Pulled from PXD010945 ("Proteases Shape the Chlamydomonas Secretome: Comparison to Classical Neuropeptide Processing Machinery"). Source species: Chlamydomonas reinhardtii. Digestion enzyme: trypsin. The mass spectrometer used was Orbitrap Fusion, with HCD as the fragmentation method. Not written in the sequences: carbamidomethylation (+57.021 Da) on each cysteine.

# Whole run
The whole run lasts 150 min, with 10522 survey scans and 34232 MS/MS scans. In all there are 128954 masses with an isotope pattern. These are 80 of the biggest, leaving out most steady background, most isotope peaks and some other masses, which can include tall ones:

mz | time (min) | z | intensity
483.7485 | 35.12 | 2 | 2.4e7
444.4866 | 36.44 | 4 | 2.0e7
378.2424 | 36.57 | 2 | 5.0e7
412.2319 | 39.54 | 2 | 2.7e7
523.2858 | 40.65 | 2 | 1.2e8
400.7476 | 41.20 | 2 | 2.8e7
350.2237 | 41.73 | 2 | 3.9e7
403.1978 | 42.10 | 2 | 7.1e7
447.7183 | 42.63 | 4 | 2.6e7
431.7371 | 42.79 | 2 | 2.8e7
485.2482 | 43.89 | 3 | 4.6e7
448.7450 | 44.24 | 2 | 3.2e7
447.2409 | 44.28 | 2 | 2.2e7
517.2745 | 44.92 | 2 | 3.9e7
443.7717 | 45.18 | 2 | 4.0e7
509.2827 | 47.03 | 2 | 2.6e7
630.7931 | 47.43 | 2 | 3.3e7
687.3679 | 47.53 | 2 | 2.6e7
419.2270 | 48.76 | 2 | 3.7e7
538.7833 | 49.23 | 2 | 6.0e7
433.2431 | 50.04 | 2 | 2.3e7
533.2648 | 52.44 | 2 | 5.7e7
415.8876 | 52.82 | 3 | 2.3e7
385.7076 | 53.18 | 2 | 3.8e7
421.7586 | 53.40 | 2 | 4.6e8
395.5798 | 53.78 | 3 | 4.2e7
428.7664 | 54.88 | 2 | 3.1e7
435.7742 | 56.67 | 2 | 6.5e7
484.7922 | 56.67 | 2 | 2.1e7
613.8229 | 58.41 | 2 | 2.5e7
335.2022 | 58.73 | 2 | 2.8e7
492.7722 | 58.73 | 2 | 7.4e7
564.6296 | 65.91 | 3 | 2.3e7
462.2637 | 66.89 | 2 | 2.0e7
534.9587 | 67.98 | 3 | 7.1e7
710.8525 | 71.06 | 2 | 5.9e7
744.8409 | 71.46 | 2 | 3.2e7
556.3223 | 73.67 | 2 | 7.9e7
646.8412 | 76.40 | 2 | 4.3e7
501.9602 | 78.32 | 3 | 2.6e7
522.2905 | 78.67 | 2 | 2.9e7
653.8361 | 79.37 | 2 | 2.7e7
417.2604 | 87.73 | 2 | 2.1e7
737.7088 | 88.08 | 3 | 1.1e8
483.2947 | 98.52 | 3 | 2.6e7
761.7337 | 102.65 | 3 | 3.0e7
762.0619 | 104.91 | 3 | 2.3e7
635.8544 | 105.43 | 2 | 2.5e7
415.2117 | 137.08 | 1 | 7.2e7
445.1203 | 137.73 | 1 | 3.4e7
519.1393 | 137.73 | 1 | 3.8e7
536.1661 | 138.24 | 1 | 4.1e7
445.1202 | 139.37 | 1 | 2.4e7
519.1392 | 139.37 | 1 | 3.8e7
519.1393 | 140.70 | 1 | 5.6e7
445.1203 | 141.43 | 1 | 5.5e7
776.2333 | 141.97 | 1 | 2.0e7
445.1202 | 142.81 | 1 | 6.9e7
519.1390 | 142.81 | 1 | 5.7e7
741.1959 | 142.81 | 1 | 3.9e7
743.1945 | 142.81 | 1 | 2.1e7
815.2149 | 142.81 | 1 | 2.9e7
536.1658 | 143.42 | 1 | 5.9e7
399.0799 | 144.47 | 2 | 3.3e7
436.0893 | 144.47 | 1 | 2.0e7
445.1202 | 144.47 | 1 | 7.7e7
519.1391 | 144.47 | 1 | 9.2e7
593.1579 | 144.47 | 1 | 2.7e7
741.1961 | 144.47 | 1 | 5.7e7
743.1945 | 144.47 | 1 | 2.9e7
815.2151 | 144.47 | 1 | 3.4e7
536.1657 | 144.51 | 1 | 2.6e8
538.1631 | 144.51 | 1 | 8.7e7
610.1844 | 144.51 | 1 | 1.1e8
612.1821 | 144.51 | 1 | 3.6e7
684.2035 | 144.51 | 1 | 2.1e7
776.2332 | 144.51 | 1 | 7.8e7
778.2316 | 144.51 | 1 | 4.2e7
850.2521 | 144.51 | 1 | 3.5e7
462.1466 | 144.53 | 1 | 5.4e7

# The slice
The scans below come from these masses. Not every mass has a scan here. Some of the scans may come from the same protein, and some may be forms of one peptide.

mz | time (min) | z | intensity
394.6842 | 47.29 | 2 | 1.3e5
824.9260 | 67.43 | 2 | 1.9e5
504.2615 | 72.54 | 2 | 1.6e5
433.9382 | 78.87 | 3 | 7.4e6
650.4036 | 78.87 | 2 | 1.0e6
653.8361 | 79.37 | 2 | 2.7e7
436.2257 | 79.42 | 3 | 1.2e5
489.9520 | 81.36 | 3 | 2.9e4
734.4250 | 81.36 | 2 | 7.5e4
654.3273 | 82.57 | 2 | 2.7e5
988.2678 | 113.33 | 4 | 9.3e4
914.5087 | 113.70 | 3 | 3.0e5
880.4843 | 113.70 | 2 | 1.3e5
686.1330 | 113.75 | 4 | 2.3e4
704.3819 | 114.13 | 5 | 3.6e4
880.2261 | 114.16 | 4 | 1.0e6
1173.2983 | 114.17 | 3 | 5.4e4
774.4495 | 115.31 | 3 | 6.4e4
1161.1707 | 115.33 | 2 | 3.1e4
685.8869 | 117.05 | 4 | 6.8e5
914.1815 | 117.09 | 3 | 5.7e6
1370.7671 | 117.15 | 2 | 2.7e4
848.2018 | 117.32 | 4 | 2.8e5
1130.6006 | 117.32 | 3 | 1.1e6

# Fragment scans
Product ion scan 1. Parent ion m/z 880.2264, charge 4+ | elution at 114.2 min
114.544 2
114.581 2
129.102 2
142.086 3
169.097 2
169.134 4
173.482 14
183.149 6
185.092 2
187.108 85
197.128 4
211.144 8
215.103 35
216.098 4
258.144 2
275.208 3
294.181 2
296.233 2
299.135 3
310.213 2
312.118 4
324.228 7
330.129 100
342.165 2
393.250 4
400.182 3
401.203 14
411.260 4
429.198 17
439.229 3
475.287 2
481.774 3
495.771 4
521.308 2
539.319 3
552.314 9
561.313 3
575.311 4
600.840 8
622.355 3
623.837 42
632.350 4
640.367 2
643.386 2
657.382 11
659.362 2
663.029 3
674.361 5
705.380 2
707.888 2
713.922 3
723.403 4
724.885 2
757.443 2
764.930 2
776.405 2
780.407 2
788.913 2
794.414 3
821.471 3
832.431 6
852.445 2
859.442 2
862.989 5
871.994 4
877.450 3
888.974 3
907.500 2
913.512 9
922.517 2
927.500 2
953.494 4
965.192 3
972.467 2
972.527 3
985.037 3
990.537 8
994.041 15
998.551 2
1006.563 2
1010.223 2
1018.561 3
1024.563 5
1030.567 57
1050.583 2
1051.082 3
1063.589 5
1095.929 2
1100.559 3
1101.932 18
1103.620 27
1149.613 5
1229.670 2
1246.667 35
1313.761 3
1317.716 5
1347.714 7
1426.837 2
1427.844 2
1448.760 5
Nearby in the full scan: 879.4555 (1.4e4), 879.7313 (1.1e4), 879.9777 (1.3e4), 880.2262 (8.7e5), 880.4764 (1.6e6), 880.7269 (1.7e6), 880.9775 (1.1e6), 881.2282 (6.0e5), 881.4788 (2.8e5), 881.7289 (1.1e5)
Assigned peaks:
y1-H2O+ 129.102
internal VP-CO 169.134
internal LP-CO 183.149
a2+ 187.108
internal VP 197.128
internal LP 211.144
b2+ 215.103
internal SQ 216.098
internal EK 258.144
y2+ 275.208
internal PPV 294.181
internal PVI 310.213
b3-H2O+ 312.118
internal ILP 324.228
b3+ 330.129
a4+ 401.203
internal PLLS 411.260
b4+ 429.198
y4+ 475.287
internal PLLSQ 539.319
internal PVIGGH 561.313
y10++ 575.311
y11++ 623.837
internal PLLSQT 640.367
y18+++ 663.029
y12++ 674.361
y6+ 705.380
y13++ 724.885
y14-NH3++ 780.407
y14++ 788.913
y15++ 832.431
b9+ 852.445
y16++ 888.974
y27+++ 927.500
y8+ 953.494
y28+++ 965.192
y18-H2O++ 985.037
y18++ 994.041
y30+++ 1030.567
y19++ 1050.583
y19++ 13C 1051.082
y31+++ 1063.589
y32+++ 1101.932
y10+ 1149.613
y23++ 1229.670
y11+ 1246.667
y12+ 1347.714
y13+ 1448.760
Assignment: DVDVPVIGGHAGSTILPLLSQTTPPVTFTEAEKK
Certainty: secure, 99%
Source protein: malate dehydrogenase (MDH2, P93106)

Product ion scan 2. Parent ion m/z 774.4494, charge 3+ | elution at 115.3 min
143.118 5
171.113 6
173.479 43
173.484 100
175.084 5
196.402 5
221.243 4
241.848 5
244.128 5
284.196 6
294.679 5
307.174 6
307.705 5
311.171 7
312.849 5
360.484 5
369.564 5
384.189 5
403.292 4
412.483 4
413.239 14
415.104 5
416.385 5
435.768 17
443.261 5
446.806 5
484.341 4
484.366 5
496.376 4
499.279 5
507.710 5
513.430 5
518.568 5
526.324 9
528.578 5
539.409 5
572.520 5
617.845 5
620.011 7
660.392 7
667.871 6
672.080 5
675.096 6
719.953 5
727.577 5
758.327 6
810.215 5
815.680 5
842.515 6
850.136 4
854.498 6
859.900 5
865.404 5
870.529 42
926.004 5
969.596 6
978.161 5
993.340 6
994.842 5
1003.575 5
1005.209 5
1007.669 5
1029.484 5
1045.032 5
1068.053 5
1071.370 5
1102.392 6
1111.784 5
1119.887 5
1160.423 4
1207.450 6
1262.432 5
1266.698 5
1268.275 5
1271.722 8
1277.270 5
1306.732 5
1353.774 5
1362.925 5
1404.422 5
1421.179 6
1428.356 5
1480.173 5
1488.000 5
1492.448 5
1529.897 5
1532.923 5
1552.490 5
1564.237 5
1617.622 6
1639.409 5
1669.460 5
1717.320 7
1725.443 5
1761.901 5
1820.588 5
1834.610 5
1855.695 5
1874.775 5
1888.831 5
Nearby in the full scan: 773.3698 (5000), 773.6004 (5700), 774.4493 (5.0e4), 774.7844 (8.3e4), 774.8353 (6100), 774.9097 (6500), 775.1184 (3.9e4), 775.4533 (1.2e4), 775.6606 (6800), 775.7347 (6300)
Assigned peaks:
a2+ 143.118
b2+ 171.113
b3+ 284.196
b4+ 413.239
y8++ 435.768
b5+ 526.324
y6+ 660.392
b8+ 854.498
y8+ 870.529
y9+ 969.596
y12+ 1271.722
y13-NH3+ 1353.774
Assignment: AVLEIITNPVNSTVPIAVETLK
Certainty: probable, 90%
Source protein: malate dehydrogenase (MDH2, P93106)

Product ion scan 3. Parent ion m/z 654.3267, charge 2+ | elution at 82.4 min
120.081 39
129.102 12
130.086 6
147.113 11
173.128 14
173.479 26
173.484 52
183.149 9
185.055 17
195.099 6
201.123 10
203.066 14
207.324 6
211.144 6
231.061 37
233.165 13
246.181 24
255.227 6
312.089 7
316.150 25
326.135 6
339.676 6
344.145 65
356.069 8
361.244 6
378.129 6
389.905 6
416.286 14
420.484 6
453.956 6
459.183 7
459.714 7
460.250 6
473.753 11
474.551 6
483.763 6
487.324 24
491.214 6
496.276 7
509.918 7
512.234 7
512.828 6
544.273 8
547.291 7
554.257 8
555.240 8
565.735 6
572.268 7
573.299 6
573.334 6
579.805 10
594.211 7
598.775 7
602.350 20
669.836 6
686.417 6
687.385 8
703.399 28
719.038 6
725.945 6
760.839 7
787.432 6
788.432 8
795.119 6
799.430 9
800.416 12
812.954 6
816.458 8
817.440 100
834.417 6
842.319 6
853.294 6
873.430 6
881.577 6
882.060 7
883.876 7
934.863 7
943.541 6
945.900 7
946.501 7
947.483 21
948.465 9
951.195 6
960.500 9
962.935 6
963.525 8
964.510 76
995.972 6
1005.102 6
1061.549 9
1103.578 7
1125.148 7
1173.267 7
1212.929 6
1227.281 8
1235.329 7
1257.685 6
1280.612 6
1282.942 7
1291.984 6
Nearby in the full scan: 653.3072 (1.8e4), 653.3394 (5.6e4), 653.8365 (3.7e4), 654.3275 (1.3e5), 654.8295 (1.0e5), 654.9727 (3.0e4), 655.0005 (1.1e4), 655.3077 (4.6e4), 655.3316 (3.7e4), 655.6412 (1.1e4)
Assigned peaks:
Imm-F 120.081
y1-H2O+ 129.102
y1-NH3+ 130.086
y1+ 147.113
a2+ 203.066
b2+ 231.061
y2+ 246.181
a3+ 316.150
b3-H2O+ 326.135
b3+ 344.145
y4+ 416.286
y9-H2O++ 473.753
y5+ 487.324
b4+ 491.214
y6+ 602.350
y7+ 703.399
y8-H2O+ 799.430
y8-NH3+ 800.416
y8+ 817.440
y9-H2O+ 946.501
y9-NH3+ 947.483
y9+ 964.510
Assignment: DDLFNTN[+0.9840]AGIVK
Certainty: secure, 99%
Source protein: malate dehydrogenase (MDH2, P93106)

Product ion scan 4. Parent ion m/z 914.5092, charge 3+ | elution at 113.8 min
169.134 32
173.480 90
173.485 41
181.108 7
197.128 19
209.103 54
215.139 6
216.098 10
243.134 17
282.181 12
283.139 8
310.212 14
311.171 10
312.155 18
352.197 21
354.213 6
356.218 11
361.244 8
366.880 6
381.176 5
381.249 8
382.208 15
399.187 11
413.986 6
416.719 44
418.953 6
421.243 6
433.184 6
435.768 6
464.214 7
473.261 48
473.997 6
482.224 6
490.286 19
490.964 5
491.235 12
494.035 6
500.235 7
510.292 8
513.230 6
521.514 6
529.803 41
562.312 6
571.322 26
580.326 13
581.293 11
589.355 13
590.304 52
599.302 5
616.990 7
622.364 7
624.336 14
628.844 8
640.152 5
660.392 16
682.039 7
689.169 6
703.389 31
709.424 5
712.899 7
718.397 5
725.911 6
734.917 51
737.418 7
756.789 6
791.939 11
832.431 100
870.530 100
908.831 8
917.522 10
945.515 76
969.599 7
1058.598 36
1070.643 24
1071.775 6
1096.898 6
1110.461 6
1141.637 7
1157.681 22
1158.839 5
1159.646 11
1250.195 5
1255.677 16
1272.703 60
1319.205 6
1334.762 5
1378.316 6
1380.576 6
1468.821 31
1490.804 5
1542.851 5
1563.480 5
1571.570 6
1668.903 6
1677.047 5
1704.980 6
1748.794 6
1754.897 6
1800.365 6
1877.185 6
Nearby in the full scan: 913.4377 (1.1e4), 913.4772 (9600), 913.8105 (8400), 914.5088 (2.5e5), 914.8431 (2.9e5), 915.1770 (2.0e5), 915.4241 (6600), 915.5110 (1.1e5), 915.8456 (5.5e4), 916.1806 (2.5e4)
Compared with scan 2, this peptide measures about 420.18 Da heavier. Shared peaks include scan 2's y6+, y8+, y8++ and y9+.
Assigned peaks:
internal PV-CO 169.134
a2+ 181.108
internal PV 197.128
b2+ 209.103
internal IT 215.139
internal TN 216.098
internal LE 243.134
internal PIA 282.181
internal APN 283.139
internal VPI 310.212
internal NPV 311.171
internal PVN[+0.9840] 312.155
b7++ 352.197
internal LEI 356.218
y3+ 361.244
internal VPIA 381.249
internal PNAV 382.208
internal PVN[+0.9840]S 399.187
b8++ 416.719
y8++ 435.768
b9++ 473.261
y4+ 490.286
b5+ 491.235
internal PVN[+0.9840]ST 500.235
internal PIAVE 510.292
b10++ 529.803
a6+ 562.312
b11-H2O++ 571.322
b11++ 580.326
y5+ 589.355
b6+ 590.304
internal PVN[+0.9840]STV 599.302
internal PNAVLE 624.336
y6+ 660.392
b7+ 703.389
y14-H2O++ 725.911
y14++ 734.917
y15++ 791.939
b8+ 832.431
y8+ 870.530
parent-NH3+++ 908.831
a9+ 917.522
b9+ 945.515
y9+ 969.599
b10+ 1058.598
y10+ 1070.643
b11-H2O+ 1141.637
y11+ 1157.681
b11+ 1159.646
b12-H2O+ 1255.677
y12+ 1272.703
y14+ 1468.821
b17-H2O+ 1754.897
Assignment: HAPNAVLEIITNPVN[+0.9840]STVPIAVETLK
Certainty: secure, 99%
Source protein: malate dehydrogenase (MDH2, P93106)

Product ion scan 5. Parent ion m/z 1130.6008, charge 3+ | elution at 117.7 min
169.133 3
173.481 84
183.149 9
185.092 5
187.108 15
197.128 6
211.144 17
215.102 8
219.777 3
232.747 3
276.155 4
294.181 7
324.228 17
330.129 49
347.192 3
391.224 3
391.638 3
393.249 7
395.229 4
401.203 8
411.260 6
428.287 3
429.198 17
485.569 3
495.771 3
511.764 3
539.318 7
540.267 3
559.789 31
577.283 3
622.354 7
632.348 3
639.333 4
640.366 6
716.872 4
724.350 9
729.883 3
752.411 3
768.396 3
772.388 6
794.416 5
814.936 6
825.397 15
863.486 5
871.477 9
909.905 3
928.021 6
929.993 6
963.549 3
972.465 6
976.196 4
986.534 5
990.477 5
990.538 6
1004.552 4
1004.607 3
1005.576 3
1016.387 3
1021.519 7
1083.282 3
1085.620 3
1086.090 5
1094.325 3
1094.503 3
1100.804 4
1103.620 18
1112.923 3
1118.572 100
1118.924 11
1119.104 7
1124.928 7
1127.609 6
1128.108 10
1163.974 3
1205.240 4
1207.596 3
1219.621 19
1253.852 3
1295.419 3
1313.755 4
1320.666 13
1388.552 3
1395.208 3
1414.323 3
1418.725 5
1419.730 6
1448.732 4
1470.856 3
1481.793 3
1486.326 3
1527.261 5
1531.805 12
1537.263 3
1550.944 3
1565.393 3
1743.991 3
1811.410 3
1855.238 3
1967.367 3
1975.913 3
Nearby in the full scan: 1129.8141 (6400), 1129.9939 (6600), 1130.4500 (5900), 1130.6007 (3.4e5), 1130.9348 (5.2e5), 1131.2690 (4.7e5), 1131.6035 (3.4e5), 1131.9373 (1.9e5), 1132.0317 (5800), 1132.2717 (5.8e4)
Relative to scan 1, the neutral mass is about 128.10 Da lighter. The peaks in common include scan 1's b2+, b3+ and b4+. Shifted by that mass: that scan's y4+ to 347.192 (y3+ here), y6+ to 577.283 (y5+ here), y8+ to 825.397 (y7+ here), y10+ to 1021.519 (y9+ here), y11+ to 1118.572 (y10+ here).
Assigned peaks:
internal VP-CO 169.133
internal LP-CO 183.149
a2+ 187.108
internal VP 197.128
internal LP 211.144
b2+ 215.102
y2+ 276.155
internal PPV 294.181
internal ILP 324.228
b3+ 330.129
y3+ 347.192
internal TPPV 395.229
a4+ 401.203
internal PLLS 411.260
b4+ 429.198
internal PLLSQ 539.318
y10++ 559.789
y5+ 577.283
internal PLLSQT 640.366
y6+ 724.350
b17++ 814.936
y7+ 825.397
b18++ 871.477
b19++ 928.021
y17++ 929.993
y18++ 986.534
y9+ 1021.519
b22++ 1086.090
y10+ 1118.572
parent-NH3+++ 1124.928
b23-H2O++ 1127.609
b23-NH3++ 1128.108
y11+ 1219.621
y12+ 1320.666
b15+ 1418.725
b15+ 13C 1419.730
y13+ 1448.732
b16+ 1531.805
Assignment: DVDVPVIGGHAGSTILPLLSQTTPPVTFTEAEK
Certainty: secure, 98%
Source protein: malate dehydrogenase (MDH2, P93106)

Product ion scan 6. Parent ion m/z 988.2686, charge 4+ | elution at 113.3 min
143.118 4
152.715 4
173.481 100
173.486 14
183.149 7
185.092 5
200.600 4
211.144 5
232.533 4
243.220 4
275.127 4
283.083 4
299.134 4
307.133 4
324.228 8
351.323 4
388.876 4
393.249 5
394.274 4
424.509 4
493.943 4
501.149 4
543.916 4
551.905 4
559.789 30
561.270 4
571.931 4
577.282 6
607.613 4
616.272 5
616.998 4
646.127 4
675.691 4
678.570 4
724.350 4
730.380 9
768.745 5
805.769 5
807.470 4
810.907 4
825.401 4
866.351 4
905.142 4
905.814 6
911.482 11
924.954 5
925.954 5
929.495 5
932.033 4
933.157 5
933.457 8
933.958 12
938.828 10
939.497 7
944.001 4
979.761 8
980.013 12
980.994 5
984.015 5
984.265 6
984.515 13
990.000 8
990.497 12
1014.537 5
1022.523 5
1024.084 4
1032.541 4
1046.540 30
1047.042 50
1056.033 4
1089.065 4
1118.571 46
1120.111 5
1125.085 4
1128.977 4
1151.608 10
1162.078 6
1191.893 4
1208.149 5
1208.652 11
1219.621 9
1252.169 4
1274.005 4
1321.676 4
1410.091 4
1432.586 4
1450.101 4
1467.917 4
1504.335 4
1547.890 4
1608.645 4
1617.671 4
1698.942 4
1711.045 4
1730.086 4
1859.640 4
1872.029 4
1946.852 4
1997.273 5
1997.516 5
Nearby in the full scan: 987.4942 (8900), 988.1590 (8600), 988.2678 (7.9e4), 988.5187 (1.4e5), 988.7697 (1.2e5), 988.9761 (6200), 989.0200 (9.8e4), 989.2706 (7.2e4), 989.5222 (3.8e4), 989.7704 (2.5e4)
Relative to scan 5, this peptide measures about 560.26 Da heavier. Recurring here: that scan's y5+, y6+, y7+, y10+, y10++ and y11+. Shifted by that mass, divided by the ion's charge: scan 5's b18++ to 1151.608 (b23++ here), b19++ to 1208.149 (b24++ here).
Assigned peaks:
a2+ 143.118
internal ILP 324.228
y10++ 559.789
b5+ 561.270
y5+ 577.282
y6+ 724.350
b22+++ 730.380
b24+++ 805.769
b16++ 810.907
y7+ 825.401
b19++ 933.457
b19++ 13C 933.958
b20-H2O++ 980.994
parent-NH3++++ 984.015
parent-NH3++++ 13C 984.265
parent-NH3++++ 13C2 984.515
b20++ 990.000
b20++ 13C 990.497
b21++ 1046.540
b21++ 13C 1047.042
y10+ 1118.571
b23++ 1151.608
b24++ 1208.149
b24++ 13C 1208.652
y11+ 1219.621
Assignment: GLDM[+15.9949]KDVDVPVIGGHAGSTILPLLSQTTPPVTFTEAEK
Certainty: probable, 90%
Source protein: malate dehydrogenase (MDH2, P93106)

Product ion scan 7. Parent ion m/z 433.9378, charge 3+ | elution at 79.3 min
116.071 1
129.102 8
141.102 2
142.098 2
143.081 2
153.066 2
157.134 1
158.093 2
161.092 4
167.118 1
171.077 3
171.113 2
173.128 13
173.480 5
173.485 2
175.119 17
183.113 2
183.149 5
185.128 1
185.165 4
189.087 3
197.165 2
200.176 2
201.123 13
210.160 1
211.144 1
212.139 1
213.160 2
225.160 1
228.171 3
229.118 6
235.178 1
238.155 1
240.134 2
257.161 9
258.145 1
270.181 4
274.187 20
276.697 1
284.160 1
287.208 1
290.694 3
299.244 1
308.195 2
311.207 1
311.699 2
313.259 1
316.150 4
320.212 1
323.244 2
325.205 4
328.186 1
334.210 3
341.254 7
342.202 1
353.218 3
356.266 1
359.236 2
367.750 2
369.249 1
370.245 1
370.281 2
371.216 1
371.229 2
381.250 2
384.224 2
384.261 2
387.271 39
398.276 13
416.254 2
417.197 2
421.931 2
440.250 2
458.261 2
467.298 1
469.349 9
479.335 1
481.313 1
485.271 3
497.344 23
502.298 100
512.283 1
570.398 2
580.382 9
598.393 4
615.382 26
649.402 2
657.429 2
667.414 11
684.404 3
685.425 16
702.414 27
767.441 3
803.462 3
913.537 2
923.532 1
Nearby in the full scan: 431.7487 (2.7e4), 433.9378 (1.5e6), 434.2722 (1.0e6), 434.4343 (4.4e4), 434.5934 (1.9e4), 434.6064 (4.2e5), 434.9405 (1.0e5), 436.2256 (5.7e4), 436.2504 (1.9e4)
Assigned peaks:
y1-NH3+ 158.093
internal TS-CO 161.092
internal TS-H2O 171.077
internal IG 171.113
internal VT-CO 173.128
y1+ 175.119
internal VT-H2O 183.113
internal VI-CO 185.165
internal TS 189.087
a2+ 200.176
internal VT 201.123
b2-H2O+ 210.160
b2-NH3+ 211.144
internal VI 213.160
b2+ 228.171
internal LD 229.118
internal GVT-H2O 240.134
y2-NH3+ 257.161
internal GVT 258.145
internal VIG 270.181
y2+ 274.187
b6-H2O++ 290.694
y5++ 308.195
a3+ 313.259
internal SLD 316.150
b3-H2O+ 323.244
internal DIV 328.186
b7-H2O++ 334.210
b3+ 341.254
internal LDI 342.202
internal VIGV 369.249
y3-NH3+ 370.245
a4+ 370.281
internal IGVT 371.229
b4-NH3+ 381.250
y3+ 387.271
b4+ 398.276
internal TSLD 417.197
a5+ 469.349
b5-H2O+ 479.335
y4-NH3+ 485.271
b5+ 497.344
y4+ 502.298
a6+ 570.398
b6-H2O+ 580.382
b6+ 598.393
y5+ 615.382
a7+ 657.429
b7-H2O+ 667.414
y6-H2O+ 684.404
b7+ 685.425
y6+ 702.414
y7+ 803.462
b9+ 913.537
Assignment: KVIGVTSLDIVR
Certainty: secure, 99%
Source protein: malate dehydrogenase (MDH2, P93106)

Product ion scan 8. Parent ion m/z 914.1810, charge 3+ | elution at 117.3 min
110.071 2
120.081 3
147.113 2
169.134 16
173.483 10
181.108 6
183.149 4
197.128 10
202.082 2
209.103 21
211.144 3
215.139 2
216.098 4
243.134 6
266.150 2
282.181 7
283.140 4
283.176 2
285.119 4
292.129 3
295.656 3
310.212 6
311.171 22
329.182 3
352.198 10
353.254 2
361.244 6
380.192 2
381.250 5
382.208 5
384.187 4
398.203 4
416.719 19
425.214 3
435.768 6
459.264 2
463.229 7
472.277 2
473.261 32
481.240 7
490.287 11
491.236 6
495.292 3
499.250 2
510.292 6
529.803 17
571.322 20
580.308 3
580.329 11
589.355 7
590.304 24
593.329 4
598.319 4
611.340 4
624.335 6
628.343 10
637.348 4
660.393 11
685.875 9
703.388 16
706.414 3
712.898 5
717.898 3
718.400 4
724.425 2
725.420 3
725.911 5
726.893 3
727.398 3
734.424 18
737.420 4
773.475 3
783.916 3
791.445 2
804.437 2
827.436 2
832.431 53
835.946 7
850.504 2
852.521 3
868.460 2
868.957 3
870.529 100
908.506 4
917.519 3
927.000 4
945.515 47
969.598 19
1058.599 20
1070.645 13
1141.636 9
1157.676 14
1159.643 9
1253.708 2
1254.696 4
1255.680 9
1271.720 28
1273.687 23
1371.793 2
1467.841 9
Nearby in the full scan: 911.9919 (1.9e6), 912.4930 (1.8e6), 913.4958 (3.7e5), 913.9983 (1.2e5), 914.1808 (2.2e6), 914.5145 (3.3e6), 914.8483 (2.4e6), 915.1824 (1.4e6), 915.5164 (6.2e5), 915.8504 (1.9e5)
Compared with scan 4, the neutral mass is about 0.98 Da lighter. Shared peaks include scan 4's y4+, y5+, y6+, y8+, y8++, y9+, y10+ and y11+. Shifted by that mass, divided by the ion's charge: scan 4's y12+ to 1271.720, y14+ to 1467.841, y14++ to 734.424, y15++ to 791.445.
Assigned peaks:
Imm-H 110.071
y1+ 147.113
internal PV-CO 169.134
a2+ 181.108
internal PI-CO 183.149
internal PV 197.128
internal NS 202.082
b2+ 209.103
internal PI 211.144
internal IT 215.139
internal TN 216.098
internal LE 243.134
internal PIA 282.181
internal APN 283.140
b6++ 295.656
internal VPI 310.212
internal NPV 311.171
internal ITN 329.182
b7++ 352.198
y3+ 361.244
internal VPIA 381.250
internal PNAV 382.208
internal PVNS 398.203
b8++ 416.719
internal NPVN 425.214
y8++ 435.768
y4-H2O+ 472.277
b9++ 473.261
y4+ 490.287
b5+ 491.236
internal PNAVL 495.292
internal PVNST 499.250
internal PIAVE 510.292
b10++ 529.803
b11-H2O++ 571.322
b11++ 580.329
y5+ 589.355
b6+ 590.304
internal PVNSTV 598.319
internal PIAVET 611.340
internal PNAVLE 624.335
b12-H2O++ 628.343
b12++ 637.348
y6+ 660.393
b13++ 685.875
b7+ 703.388
y14-H2O++ 725.420
y14-NH3++ 725.911
b14-NH3++ 726.893
b14-NH3++ 13C 727.398
y14++ 734.424
y7+ 773.475
b15-NH3++ 783.916
y15++ 791.445
a8+ 804.437
b16-NH3++ 827.436
b8+ 832.431
b16++ 835.946
y8-H2O+ 852.521
y8+ 870.529
parent-NH3+++ 908.506
a9+ 917.519
b18-H2O++ 927.000
b9+ 945.515
y9+ 969.598
b10+ 1058.599
y10+ 1070.645
b11-H2O+ 1141.636
y11+ 1157.676
b11+ 1159.643
y12-H2O+ 1253.708
y12-NH3+ 1254.696
b12-H2O+ 1255.680
y12+ 1271.720
b12+ 1273.687
y14+ 1467.841
Assignment: HAPNAVLEIITNPVNSTVPIAVETLK
Certainty: secure, 99%
Source protein: malate dehydrogenase (MDH2, P93106)

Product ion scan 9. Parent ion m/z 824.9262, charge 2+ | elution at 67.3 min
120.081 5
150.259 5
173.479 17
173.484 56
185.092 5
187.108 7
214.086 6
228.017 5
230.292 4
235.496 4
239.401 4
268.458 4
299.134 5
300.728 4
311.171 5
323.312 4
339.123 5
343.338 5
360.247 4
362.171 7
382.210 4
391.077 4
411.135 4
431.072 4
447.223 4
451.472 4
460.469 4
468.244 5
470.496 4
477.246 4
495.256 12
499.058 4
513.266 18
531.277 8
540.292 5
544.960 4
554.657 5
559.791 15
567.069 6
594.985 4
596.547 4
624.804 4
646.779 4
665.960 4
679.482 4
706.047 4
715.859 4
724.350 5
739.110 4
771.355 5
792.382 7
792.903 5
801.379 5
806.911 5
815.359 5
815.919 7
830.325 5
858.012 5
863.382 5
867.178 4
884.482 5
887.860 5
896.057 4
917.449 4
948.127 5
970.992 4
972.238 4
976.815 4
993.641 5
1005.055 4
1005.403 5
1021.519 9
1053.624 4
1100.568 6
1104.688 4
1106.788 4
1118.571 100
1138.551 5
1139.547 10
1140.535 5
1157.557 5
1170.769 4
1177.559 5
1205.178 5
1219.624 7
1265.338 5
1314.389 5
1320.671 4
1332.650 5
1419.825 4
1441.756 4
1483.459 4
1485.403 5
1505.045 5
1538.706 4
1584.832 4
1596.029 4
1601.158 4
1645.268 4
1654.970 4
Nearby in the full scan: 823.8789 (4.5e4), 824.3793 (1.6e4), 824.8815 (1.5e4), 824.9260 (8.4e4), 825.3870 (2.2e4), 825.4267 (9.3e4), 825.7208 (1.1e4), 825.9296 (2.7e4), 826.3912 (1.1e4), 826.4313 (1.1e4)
Relative to scan 5, this peptide measures about 1740.94 Da lighter. Shared peaks include that scan's y6+, y9+, y10+, y10++, y11+ and y12+.
Assigned peaks:
Imm-F 120.081
b3-H2O+ 311.171
b5-H2O+ 513.266
b5+ 531.277
y10++ 559.791
y13-H2O++ 715.859
y6+ 724.350
parent-H2O++ 815.919
y9+ 1021.519
y10-H2O+ 1100.568
y10+ 1118.571
y11+ 1219.624
y12+ 1320.671
Assignment: LSQTTPPVTFTEAEK
Certainty: probable, 90%
Source protein: malate dehydrogenase (MDH2, P93106)

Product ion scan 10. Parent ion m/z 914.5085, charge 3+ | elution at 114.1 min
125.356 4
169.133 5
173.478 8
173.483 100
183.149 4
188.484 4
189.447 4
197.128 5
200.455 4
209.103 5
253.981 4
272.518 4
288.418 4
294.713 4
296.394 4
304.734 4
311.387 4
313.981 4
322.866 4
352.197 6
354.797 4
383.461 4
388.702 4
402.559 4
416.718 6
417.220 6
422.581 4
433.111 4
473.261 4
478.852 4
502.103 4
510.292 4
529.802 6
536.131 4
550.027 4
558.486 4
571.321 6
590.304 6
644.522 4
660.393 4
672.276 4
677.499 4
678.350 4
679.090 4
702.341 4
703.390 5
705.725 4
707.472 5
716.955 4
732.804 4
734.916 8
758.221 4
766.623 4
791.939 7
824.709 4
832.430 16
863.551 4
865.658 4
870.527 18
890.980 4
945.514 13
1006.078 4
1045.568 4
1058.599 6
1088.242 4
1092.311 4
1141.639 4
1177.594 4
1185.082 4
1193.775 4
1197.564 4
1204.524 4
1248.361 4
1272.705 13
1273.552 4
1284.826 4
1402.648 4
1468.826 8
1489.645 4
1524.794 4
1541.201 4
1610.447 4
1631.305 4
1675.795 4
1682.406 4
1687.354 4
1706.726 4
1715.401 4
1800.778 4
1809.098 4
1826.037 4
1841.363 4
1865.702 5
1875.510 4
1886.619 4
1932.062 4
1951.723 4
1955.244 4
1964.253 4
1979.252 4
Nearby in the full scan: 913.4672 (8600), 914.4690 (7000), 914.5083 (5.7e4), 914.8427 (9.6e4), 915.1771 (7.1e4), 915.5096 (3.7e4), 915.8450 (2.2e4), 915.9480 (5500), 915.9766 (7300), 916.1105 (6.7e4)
The same precursor as scan 4 and at about the same time. Recurring here: scan 4's b10+, b10++, y6+, y8+, y12+, y14+, y14++ and y15++.
Assigned peaks:
b2+ 209.103
b7++ 352.197
b8++ 416.718
b8++ 13C 417.220
b9++ 473.261
internal PIAVE 510.292
b10++ 529.802
b11-H2O++ 571.321
b6+ 590.304
y6+ 660.393
b7+ 703.390
y14++ 734.916
y15++ 791.939
b8+ 832.430
y8+ 870.527
b9+ 945.514
b10+ 1058.599
b11-H2O+ 1141.639
y12+ 1272.705
y14+ 1468.826
Assignment: HAPNAVLEIITNPVN[+0.9840]STVPIAVETLK
Certainty: probable, 85%
Source protein: malate dehydrogenase (MDH2, P93106)

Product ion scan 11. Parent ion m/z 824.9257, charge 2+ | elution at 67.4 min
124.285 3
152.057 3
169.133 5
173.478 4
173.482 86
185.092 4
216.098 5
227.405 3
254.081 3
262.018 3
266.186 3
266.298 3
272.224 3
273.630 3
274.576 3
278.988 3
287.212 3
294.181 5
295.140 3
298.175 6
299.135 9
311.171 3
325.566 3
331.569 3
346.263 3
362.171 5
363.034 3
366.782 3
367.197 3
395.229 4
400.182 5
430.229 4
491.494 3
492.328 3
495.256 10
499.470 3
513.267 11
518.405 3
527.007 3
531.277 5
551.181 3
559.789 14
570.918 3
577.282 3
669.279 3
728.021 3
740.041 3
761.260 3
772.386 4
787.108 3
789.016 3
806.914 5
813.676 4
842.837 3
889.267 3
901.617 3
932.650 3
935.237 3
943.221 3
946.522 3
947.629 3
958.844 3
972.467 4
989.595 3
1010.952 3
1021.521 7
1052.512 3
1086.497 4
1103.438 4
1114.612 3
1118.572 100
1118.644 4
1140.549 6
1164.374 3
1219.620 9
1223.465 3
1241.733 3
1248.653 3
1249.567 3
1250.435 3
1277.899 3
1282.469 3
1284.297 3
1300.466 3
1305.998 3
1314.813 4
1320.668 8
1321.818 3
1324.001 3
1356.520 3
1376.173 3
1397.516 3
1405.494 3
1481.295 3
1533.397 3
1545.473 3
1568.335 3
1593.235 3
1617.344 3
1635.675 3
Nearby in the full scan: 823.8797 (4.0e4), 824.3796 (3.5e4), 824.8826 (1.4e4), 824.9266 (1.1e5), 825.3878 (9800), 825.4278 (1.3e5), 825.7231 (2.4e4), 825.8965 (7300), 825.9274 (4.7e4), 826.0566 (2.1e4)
The same precursor as scan 9 and at about the same time. The peaks in common include scan 9's b5+, y9+, y10+, y10++, y11+ and y12+.
Assigned peaks:
internal PPV 294.181
internal PVT 298.175
b3-H2O+ 311.171
internal TPPV 395.229
b4+ 430.229
b5-H2O+ 513.267
b5+ 531.277
y10++ 559.789
y5+ 577.282
y9+ 1021.521
y10+ 1118.572
y11+ 1219.620
y12+ 1320.668
Assignment: LSQTTPPVTFTEAEK
Certainty: probable, 85%
Source protein: malate dehydrogenase (MDH2, P93106)

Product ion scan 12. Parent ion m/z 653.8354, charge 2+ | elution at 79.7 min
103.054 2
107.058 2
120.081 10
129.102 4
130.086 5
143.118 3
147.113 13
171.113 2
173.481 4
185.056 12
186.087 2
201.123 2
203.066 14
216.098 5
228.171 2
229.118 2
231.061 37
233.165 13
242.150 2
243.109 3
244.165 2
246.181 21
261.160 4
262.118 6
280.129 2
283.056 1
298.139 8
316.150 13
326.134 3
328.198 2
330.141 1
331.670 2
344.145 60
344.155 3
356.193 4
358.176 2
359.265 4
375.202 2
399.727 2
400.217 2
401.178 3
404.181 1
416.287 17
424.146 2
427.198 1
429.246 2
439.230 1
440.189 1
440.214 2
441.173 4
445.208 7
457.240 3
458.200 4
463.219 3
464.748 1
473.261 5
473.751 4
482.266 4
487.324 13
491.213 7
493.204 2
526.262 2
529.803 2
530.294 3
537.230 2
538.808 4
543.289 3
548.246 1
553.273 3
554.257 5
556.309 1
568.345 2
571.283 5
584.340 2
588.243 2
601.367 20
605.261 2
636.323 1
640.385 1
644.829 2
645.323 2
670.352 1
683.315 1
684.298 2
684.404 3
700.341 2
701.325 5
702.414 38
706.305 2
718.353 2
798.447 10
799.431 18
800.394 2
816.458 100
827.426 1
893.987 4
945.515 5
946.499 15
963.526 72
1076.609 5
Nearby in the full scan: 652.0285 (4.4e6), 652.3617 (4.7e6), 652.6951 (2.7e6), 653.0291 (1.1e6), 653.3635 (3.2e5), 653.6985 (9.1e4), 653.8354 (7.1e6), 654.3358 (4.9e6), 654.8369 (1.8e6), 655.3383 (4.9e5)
Against scan 3, the neutral mass is about 0.98 Da lighter. The peaks in common include that scan's b2+, b3+, b4+, y1+, y2+, y4+ and y5+. Moved by the same mass: that scan's y6+ to 601.367, y7+ to 702.414, y8+ to 816.458, y9+ to 963.526.
Assigned peaks:
Imm-F 120.081
y1-H2O+ 129.102
y1-NH3+ 130.086
internal GI-CO 143.118
y1+ 147.113
internal GI 171.113
internal NA 186.087
internal DL-CO 201.123
a2+ 203.066
internal NT 216.098
y2-H2O+ 228.171
internal DL 229.118
b2+ 231.061
internal LF-CO 233.165
internal AGI 242.150
internal NAG 243.109
y2+ 246.181
internal LF 261.160
internal FN 262.118
a3+ 316.150
b3-H2O+ 326.134
internal NTN 330.141
b3+ 344.145
internal TNAG 344.155
internal NAGI 356.193
y3+ 359.265
internal LFN 375.202
y8-H2O++ 399.727
y8-NH3++ 400.217
internal NTNA 401.178
y4+ 416.287
a4+ 463.219
y9-H2O++ 473.261
y9-NH3++ 473.751
y9++ 482.266
y5+ 487.324
b4+ 491.213
y10-H2O++ 529.803
y10-NH3++ 530.294
y10++ 538.808
y6-NH3+ 584.340
y6+ 601.367
b5+ 605.261
parent-H2O++ 644.829
parent-NH3++ 645.323
y7-H2O+ 684.404
y7+ 702.414
b6+ 706.305
y8-H2O+ 798.447
y8-NH3+ 799.431
y8+ 816.458
y9-H2O+ 945.515
y9-NH3+ 946.499
y9+ 963.526
y10+ 1076.609
Assignment: DDLFNTNAGIVK
Certainty: secure, 99%
Source protein: malate dehydrogenase (MDH2, P93106)

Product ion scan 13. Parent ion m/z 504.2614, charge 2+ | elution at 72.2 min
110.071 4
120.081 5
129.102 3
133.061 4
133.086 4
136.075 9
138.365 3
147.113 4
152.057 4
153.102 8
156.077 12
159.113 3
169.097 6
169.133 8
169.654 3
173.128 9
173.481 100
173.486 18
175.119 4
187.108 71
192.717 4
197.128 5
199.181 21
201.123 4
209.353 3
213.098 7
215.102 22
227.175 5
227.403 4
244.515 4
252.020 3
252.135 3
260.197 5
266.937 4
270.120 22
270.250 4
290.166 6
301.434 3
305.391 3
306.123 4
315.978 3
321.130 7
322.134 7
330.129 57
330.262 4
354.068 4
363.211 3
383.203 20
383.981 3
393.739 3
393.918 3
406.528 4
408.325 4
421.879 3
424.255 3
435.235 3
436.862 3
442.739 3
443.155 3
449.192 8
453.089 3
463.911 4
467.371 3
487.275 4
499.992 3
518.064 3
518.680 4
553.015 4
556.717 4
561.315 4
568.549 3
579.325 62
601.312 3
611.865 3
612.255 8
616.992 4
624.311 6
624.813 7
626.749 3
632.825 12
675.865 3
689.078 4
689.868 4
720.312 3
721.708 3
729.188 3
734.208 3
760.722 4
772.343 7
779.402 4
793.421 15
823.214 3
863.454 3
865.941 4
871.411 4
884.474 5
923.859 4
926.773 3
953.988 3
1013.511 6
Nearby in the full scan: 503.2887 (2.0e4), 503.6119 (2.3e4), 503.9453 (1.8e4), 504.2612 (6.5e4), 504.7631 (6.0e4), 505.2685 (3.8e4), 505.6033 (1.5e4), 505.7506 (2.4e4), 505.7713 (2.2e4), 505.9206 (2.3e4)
Assigned peaks:
Imm-H 110.071
y1+ 156.077
a2+ 187.108
y2+ 213.098
b2+ 215.102
y3+ 270.120
y6++ 290.166
b3+ 330.129
y4+ 383.203
internal PVIGG 424.255
y6+ 579.325
y8+ 793.421
Assignment: DVDVPVIGGH
Certainty: secure, 99%
Source protein: malate dehydrogenase (MDH2, P93106)

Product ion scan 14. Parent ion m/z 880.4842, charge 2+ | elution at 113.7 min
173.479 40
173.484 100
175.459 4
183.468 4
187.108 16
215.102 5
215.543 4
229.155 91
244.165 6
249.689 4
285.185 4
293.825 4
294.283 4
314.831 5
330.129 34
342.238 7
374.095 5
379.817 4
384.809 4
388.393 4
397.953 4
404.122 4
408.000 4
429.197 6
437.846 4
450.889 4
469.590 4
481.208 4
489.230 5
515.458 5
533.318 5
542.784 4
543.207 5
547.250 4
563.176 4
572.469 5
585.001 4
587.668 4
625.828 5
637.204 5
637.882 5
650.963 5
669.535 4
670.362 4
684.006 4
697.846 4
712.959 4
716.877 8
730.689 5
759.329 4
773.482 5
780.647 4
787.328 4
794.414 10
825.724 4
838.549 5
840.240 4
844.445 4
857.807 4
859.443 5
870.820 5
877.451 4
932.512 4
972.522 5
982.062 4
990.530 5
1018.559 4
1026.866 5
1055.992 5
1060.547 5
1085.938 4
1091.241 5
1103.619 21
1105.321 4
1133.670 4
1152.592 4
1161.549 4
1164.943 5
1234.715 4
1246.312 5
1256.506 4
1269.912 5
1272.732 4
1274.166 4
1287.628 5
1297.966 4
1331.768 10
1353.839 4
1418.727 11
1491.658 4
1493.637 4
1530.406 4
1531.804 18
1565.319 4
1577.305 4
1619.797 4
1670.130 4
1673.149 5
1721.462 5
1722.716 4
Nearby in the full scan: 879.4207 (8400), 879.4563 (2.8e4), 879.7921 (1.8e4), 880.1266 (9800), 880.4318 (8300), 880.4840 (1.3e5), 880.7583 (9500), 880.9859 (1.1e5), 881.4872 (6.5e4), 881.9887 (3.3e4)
Compared with scan 13, this peptide measures about 752.45 Da heavier. The peaks in common include scan 13's b2+ and b3+. Shifted by that mass: scan 13's y6+ to 1331.768 (y14+ here).
Assigned peaks:
a2+ 187.108
b2+ 215.102
y2+ 229.155
b3+ 330.129
y3+ 342.238
b4+ 429.197
b11+ 1060.547
y13+ 1234.715
b14-H2O+ 1287.628
y14+ 1331.768
b15+ 1418.727
b16+ 1531.804
Assignment: DVDVPVIGGHAGSTILPL
Certainty: favoured, 80%
Source protein: malate dehydrogenase (MDH2, P93106), if the peptide is right

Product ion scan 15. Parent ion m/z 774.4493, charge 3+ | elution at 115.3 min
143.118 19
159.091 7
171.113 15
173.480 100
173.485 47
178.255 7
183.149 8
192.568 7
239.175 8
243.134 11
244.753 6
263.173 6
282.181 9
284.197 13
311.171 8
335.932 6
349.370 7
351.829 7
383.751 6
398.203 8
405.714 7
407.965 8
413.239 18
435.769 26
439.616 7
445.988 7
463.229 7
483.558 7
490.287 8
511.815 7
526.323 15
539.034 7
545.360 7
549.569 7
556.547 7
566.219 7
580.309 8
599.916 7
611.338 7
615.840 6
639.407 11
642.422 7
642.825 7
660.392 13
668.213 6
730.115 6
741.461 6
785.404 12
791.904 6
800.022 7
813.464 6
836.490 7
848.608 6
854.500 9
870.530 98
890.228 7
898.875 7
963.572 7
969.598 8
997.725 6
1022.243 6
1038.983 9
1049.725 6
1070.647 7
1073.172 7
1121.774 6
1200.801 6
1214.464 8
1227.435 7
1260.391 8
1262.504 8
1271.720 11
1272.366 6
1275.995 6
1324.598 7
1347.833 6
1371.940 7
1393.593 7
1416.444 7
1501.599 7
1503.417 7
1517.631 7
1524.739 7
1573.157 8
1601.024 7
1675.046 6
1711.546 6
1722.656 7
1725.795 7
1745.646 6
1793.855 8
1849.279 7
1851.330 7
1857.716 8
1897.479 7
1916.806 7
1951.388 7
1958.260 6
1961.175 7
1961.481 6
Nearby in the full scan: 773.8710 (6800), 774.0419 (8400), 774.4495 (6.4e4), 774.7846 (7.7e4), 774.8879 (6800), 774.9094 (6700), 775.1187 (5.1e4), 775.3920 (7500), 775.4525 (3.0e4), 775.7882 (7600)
Same precursor as scan 2 and at about the same time. The peaks in common include that scan's b4+, b5+, b8+, y6+, y8+, y8++, y9+ and y12+.
Assigned peaks:
a2+ 143.118
b2+ 171.113
internal PIA 282.181
b3+ 284.197
internal NPV 311.171
internal PVNS 398.203
b4+ 413.239
y8++ 435.769
y4+ 490.287
b5+ 526.323
internal PIAVET 611.338
b6+ 639.407
y6+ 660.392
b8-H2O+ 836.490
b8+ 854.500
y8+ 870.530
y9+ 969.598
y10+ 1070.647
y12+ 1271.720
Assignment: AVLEIITNPVNSTVPIAVETLK
Certainty: secure, 99%
Source protein: malate dehydrogenase (MDH2, P93106)

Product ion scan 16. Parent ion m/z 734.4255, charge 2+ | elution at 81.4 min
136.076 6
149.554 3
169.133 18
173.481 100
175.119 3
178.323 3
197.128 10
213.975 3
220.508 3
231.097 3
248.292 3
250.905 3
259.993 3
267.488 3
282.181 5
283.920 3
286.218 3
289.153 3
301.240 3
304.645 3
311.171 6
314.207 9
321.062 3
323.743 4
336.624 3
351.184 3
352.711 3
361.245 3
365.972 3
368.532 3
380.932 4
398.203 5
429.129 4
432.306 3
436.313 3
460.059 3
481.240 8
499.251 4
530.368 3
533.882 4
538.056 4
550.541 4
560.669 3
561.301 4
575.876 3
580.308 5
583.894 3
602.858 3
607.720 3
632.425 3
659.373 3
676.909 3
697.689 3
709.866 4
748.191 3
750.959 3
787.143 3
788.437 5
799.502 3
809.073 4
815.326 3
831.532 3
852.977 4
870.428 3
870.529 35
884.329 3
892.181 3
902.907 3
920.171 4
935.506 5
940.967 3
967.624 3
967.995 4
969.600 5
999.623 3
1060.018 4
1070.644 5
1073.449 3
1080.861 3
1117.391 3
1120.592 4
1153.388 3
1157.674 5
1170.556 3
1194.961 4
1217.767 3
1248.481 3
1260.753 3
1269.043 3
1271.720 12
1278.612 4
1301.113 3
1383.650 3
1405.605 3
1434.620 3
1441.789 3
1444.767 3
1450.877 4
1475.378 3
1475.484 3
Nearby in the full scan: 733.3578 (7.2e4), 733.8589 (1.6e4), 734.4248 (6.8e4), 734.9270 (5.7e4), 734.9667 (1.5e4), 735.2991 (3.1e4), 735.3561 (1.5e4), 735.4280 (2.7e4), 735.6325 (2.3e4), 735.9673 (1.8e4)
Compared with scan 15, this peptide measures about 853.49 Da lighter. Shared peaks include that scan's y8+, y9+, y10+ and y12+.
Assigned peaks:
a2+ 169.133
b2+ 197.128
internal PIA 282.181
b3+ 311.171
y3+ 361.245
b4+ 398.203
b5-H2O+ 481.240
b5+ 499.251
b6-H2O+ 580.308
y8+ 870.529
y9+ 969.600
y10+ 1070.644
y11+ 1157.674
y12+ 1271.720
Assignment: PVNSTVPIAVETLK
Certainty: probable, 90%
Source protein: malate dehydrogenase (MDH2, P93106)

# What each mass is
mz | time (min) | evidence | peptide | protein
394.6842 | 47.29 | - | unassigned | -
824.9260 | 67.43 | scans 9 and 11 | LSQTTPPVTFTEAEK | MDH2
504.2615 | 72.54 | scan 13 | DVDVPVIGGH | MDH2
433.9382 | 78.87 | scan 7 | KVIGVTSLDIVR | MDH2
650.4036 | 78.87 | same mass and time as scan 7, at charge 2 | KVIGVTSLDIVR | MDH2
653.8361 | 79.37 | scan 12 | DDLFNTNAGIVK | MDH2
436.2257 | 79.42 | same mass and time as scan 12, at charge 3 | DDLFNTNAGIVK | MDH2
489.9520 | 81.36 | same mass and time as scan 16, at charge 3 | PVNSTVPIAVETLK | MDH2
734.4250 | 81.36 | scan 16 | PVNSTVPIAVETLK | MDH2
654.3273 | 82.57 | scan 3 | DDLFNTN[+0.9840]AGIVK | MDH2
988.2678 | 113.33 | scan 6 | GLDM[+15.9949]KDVDVPVIGGHAGSTILPLLSQTTPPVTFTEAEK | MDH2
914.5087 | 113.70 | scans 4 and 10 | HAPNAVLEIITNPVN[+0.9840]STVPIAVETLK | MDH2
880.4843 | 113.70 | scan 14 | DVDVPVIGGHAGSTILPL (uncertain) | MDH2, if the peptide is right
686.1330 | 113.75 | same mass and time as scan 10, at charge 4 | HAPNAVLEIITNPVN[+0.9840]STVPIAVETLK | MDH2
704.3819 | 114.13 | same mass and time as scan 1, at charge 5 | DVDVPVIGGHAGSTILPLLSQTTPPVTFTEAEKK | MDH2
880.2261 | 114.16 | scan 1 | DVDVPVIGGHAGSTILPLLSQTTPPVTFTEAEKK | MDH2
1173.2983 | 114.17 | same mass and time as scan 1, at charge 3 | DVDVPVIGGHAGSTILPLLSQTTPPVTFTEAEKK | MDH2
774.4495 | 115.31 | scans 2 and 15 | AVLEIITNPVNSTVPIAVETLK | MDH2
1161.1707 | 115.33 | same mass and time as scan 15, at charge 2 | AVLEIITNPVNSTVPIAVETLK | MDH2
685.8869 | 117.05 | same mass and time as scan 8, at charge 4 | HAPNAVLEIITNPVNSTVPIAVETLK | MDH2
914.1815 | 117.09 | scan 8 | HAPNAVLEIITNPVNSTVPIAVETLK | MDH2
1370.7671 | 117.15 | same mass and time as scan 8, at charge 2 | HAPNAVLEIITNPVNSTVPIAVETLK | MDH2
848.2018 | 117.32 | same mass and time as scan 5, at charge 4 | DVDVPVIGGHAGSTILPLLSQTTPPVTFTEAEK | MDH2
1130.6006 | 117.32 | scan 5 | DVDVPVIGGHAGSTILPLLSQTTPPVTFTEAEK | MDH2

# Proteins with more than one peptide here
- Scans 1, 2, 3, 4, 5, 6, 7, 8, 9, 10, 11, 12, 13, 15 and 16: 10 peptides of malate dehydrogenase (MDH2, P93106). These scans cover residues 123-134, 143-168, 177-188 and 198-236 of its 355 residues. Scan 14 may belong here too.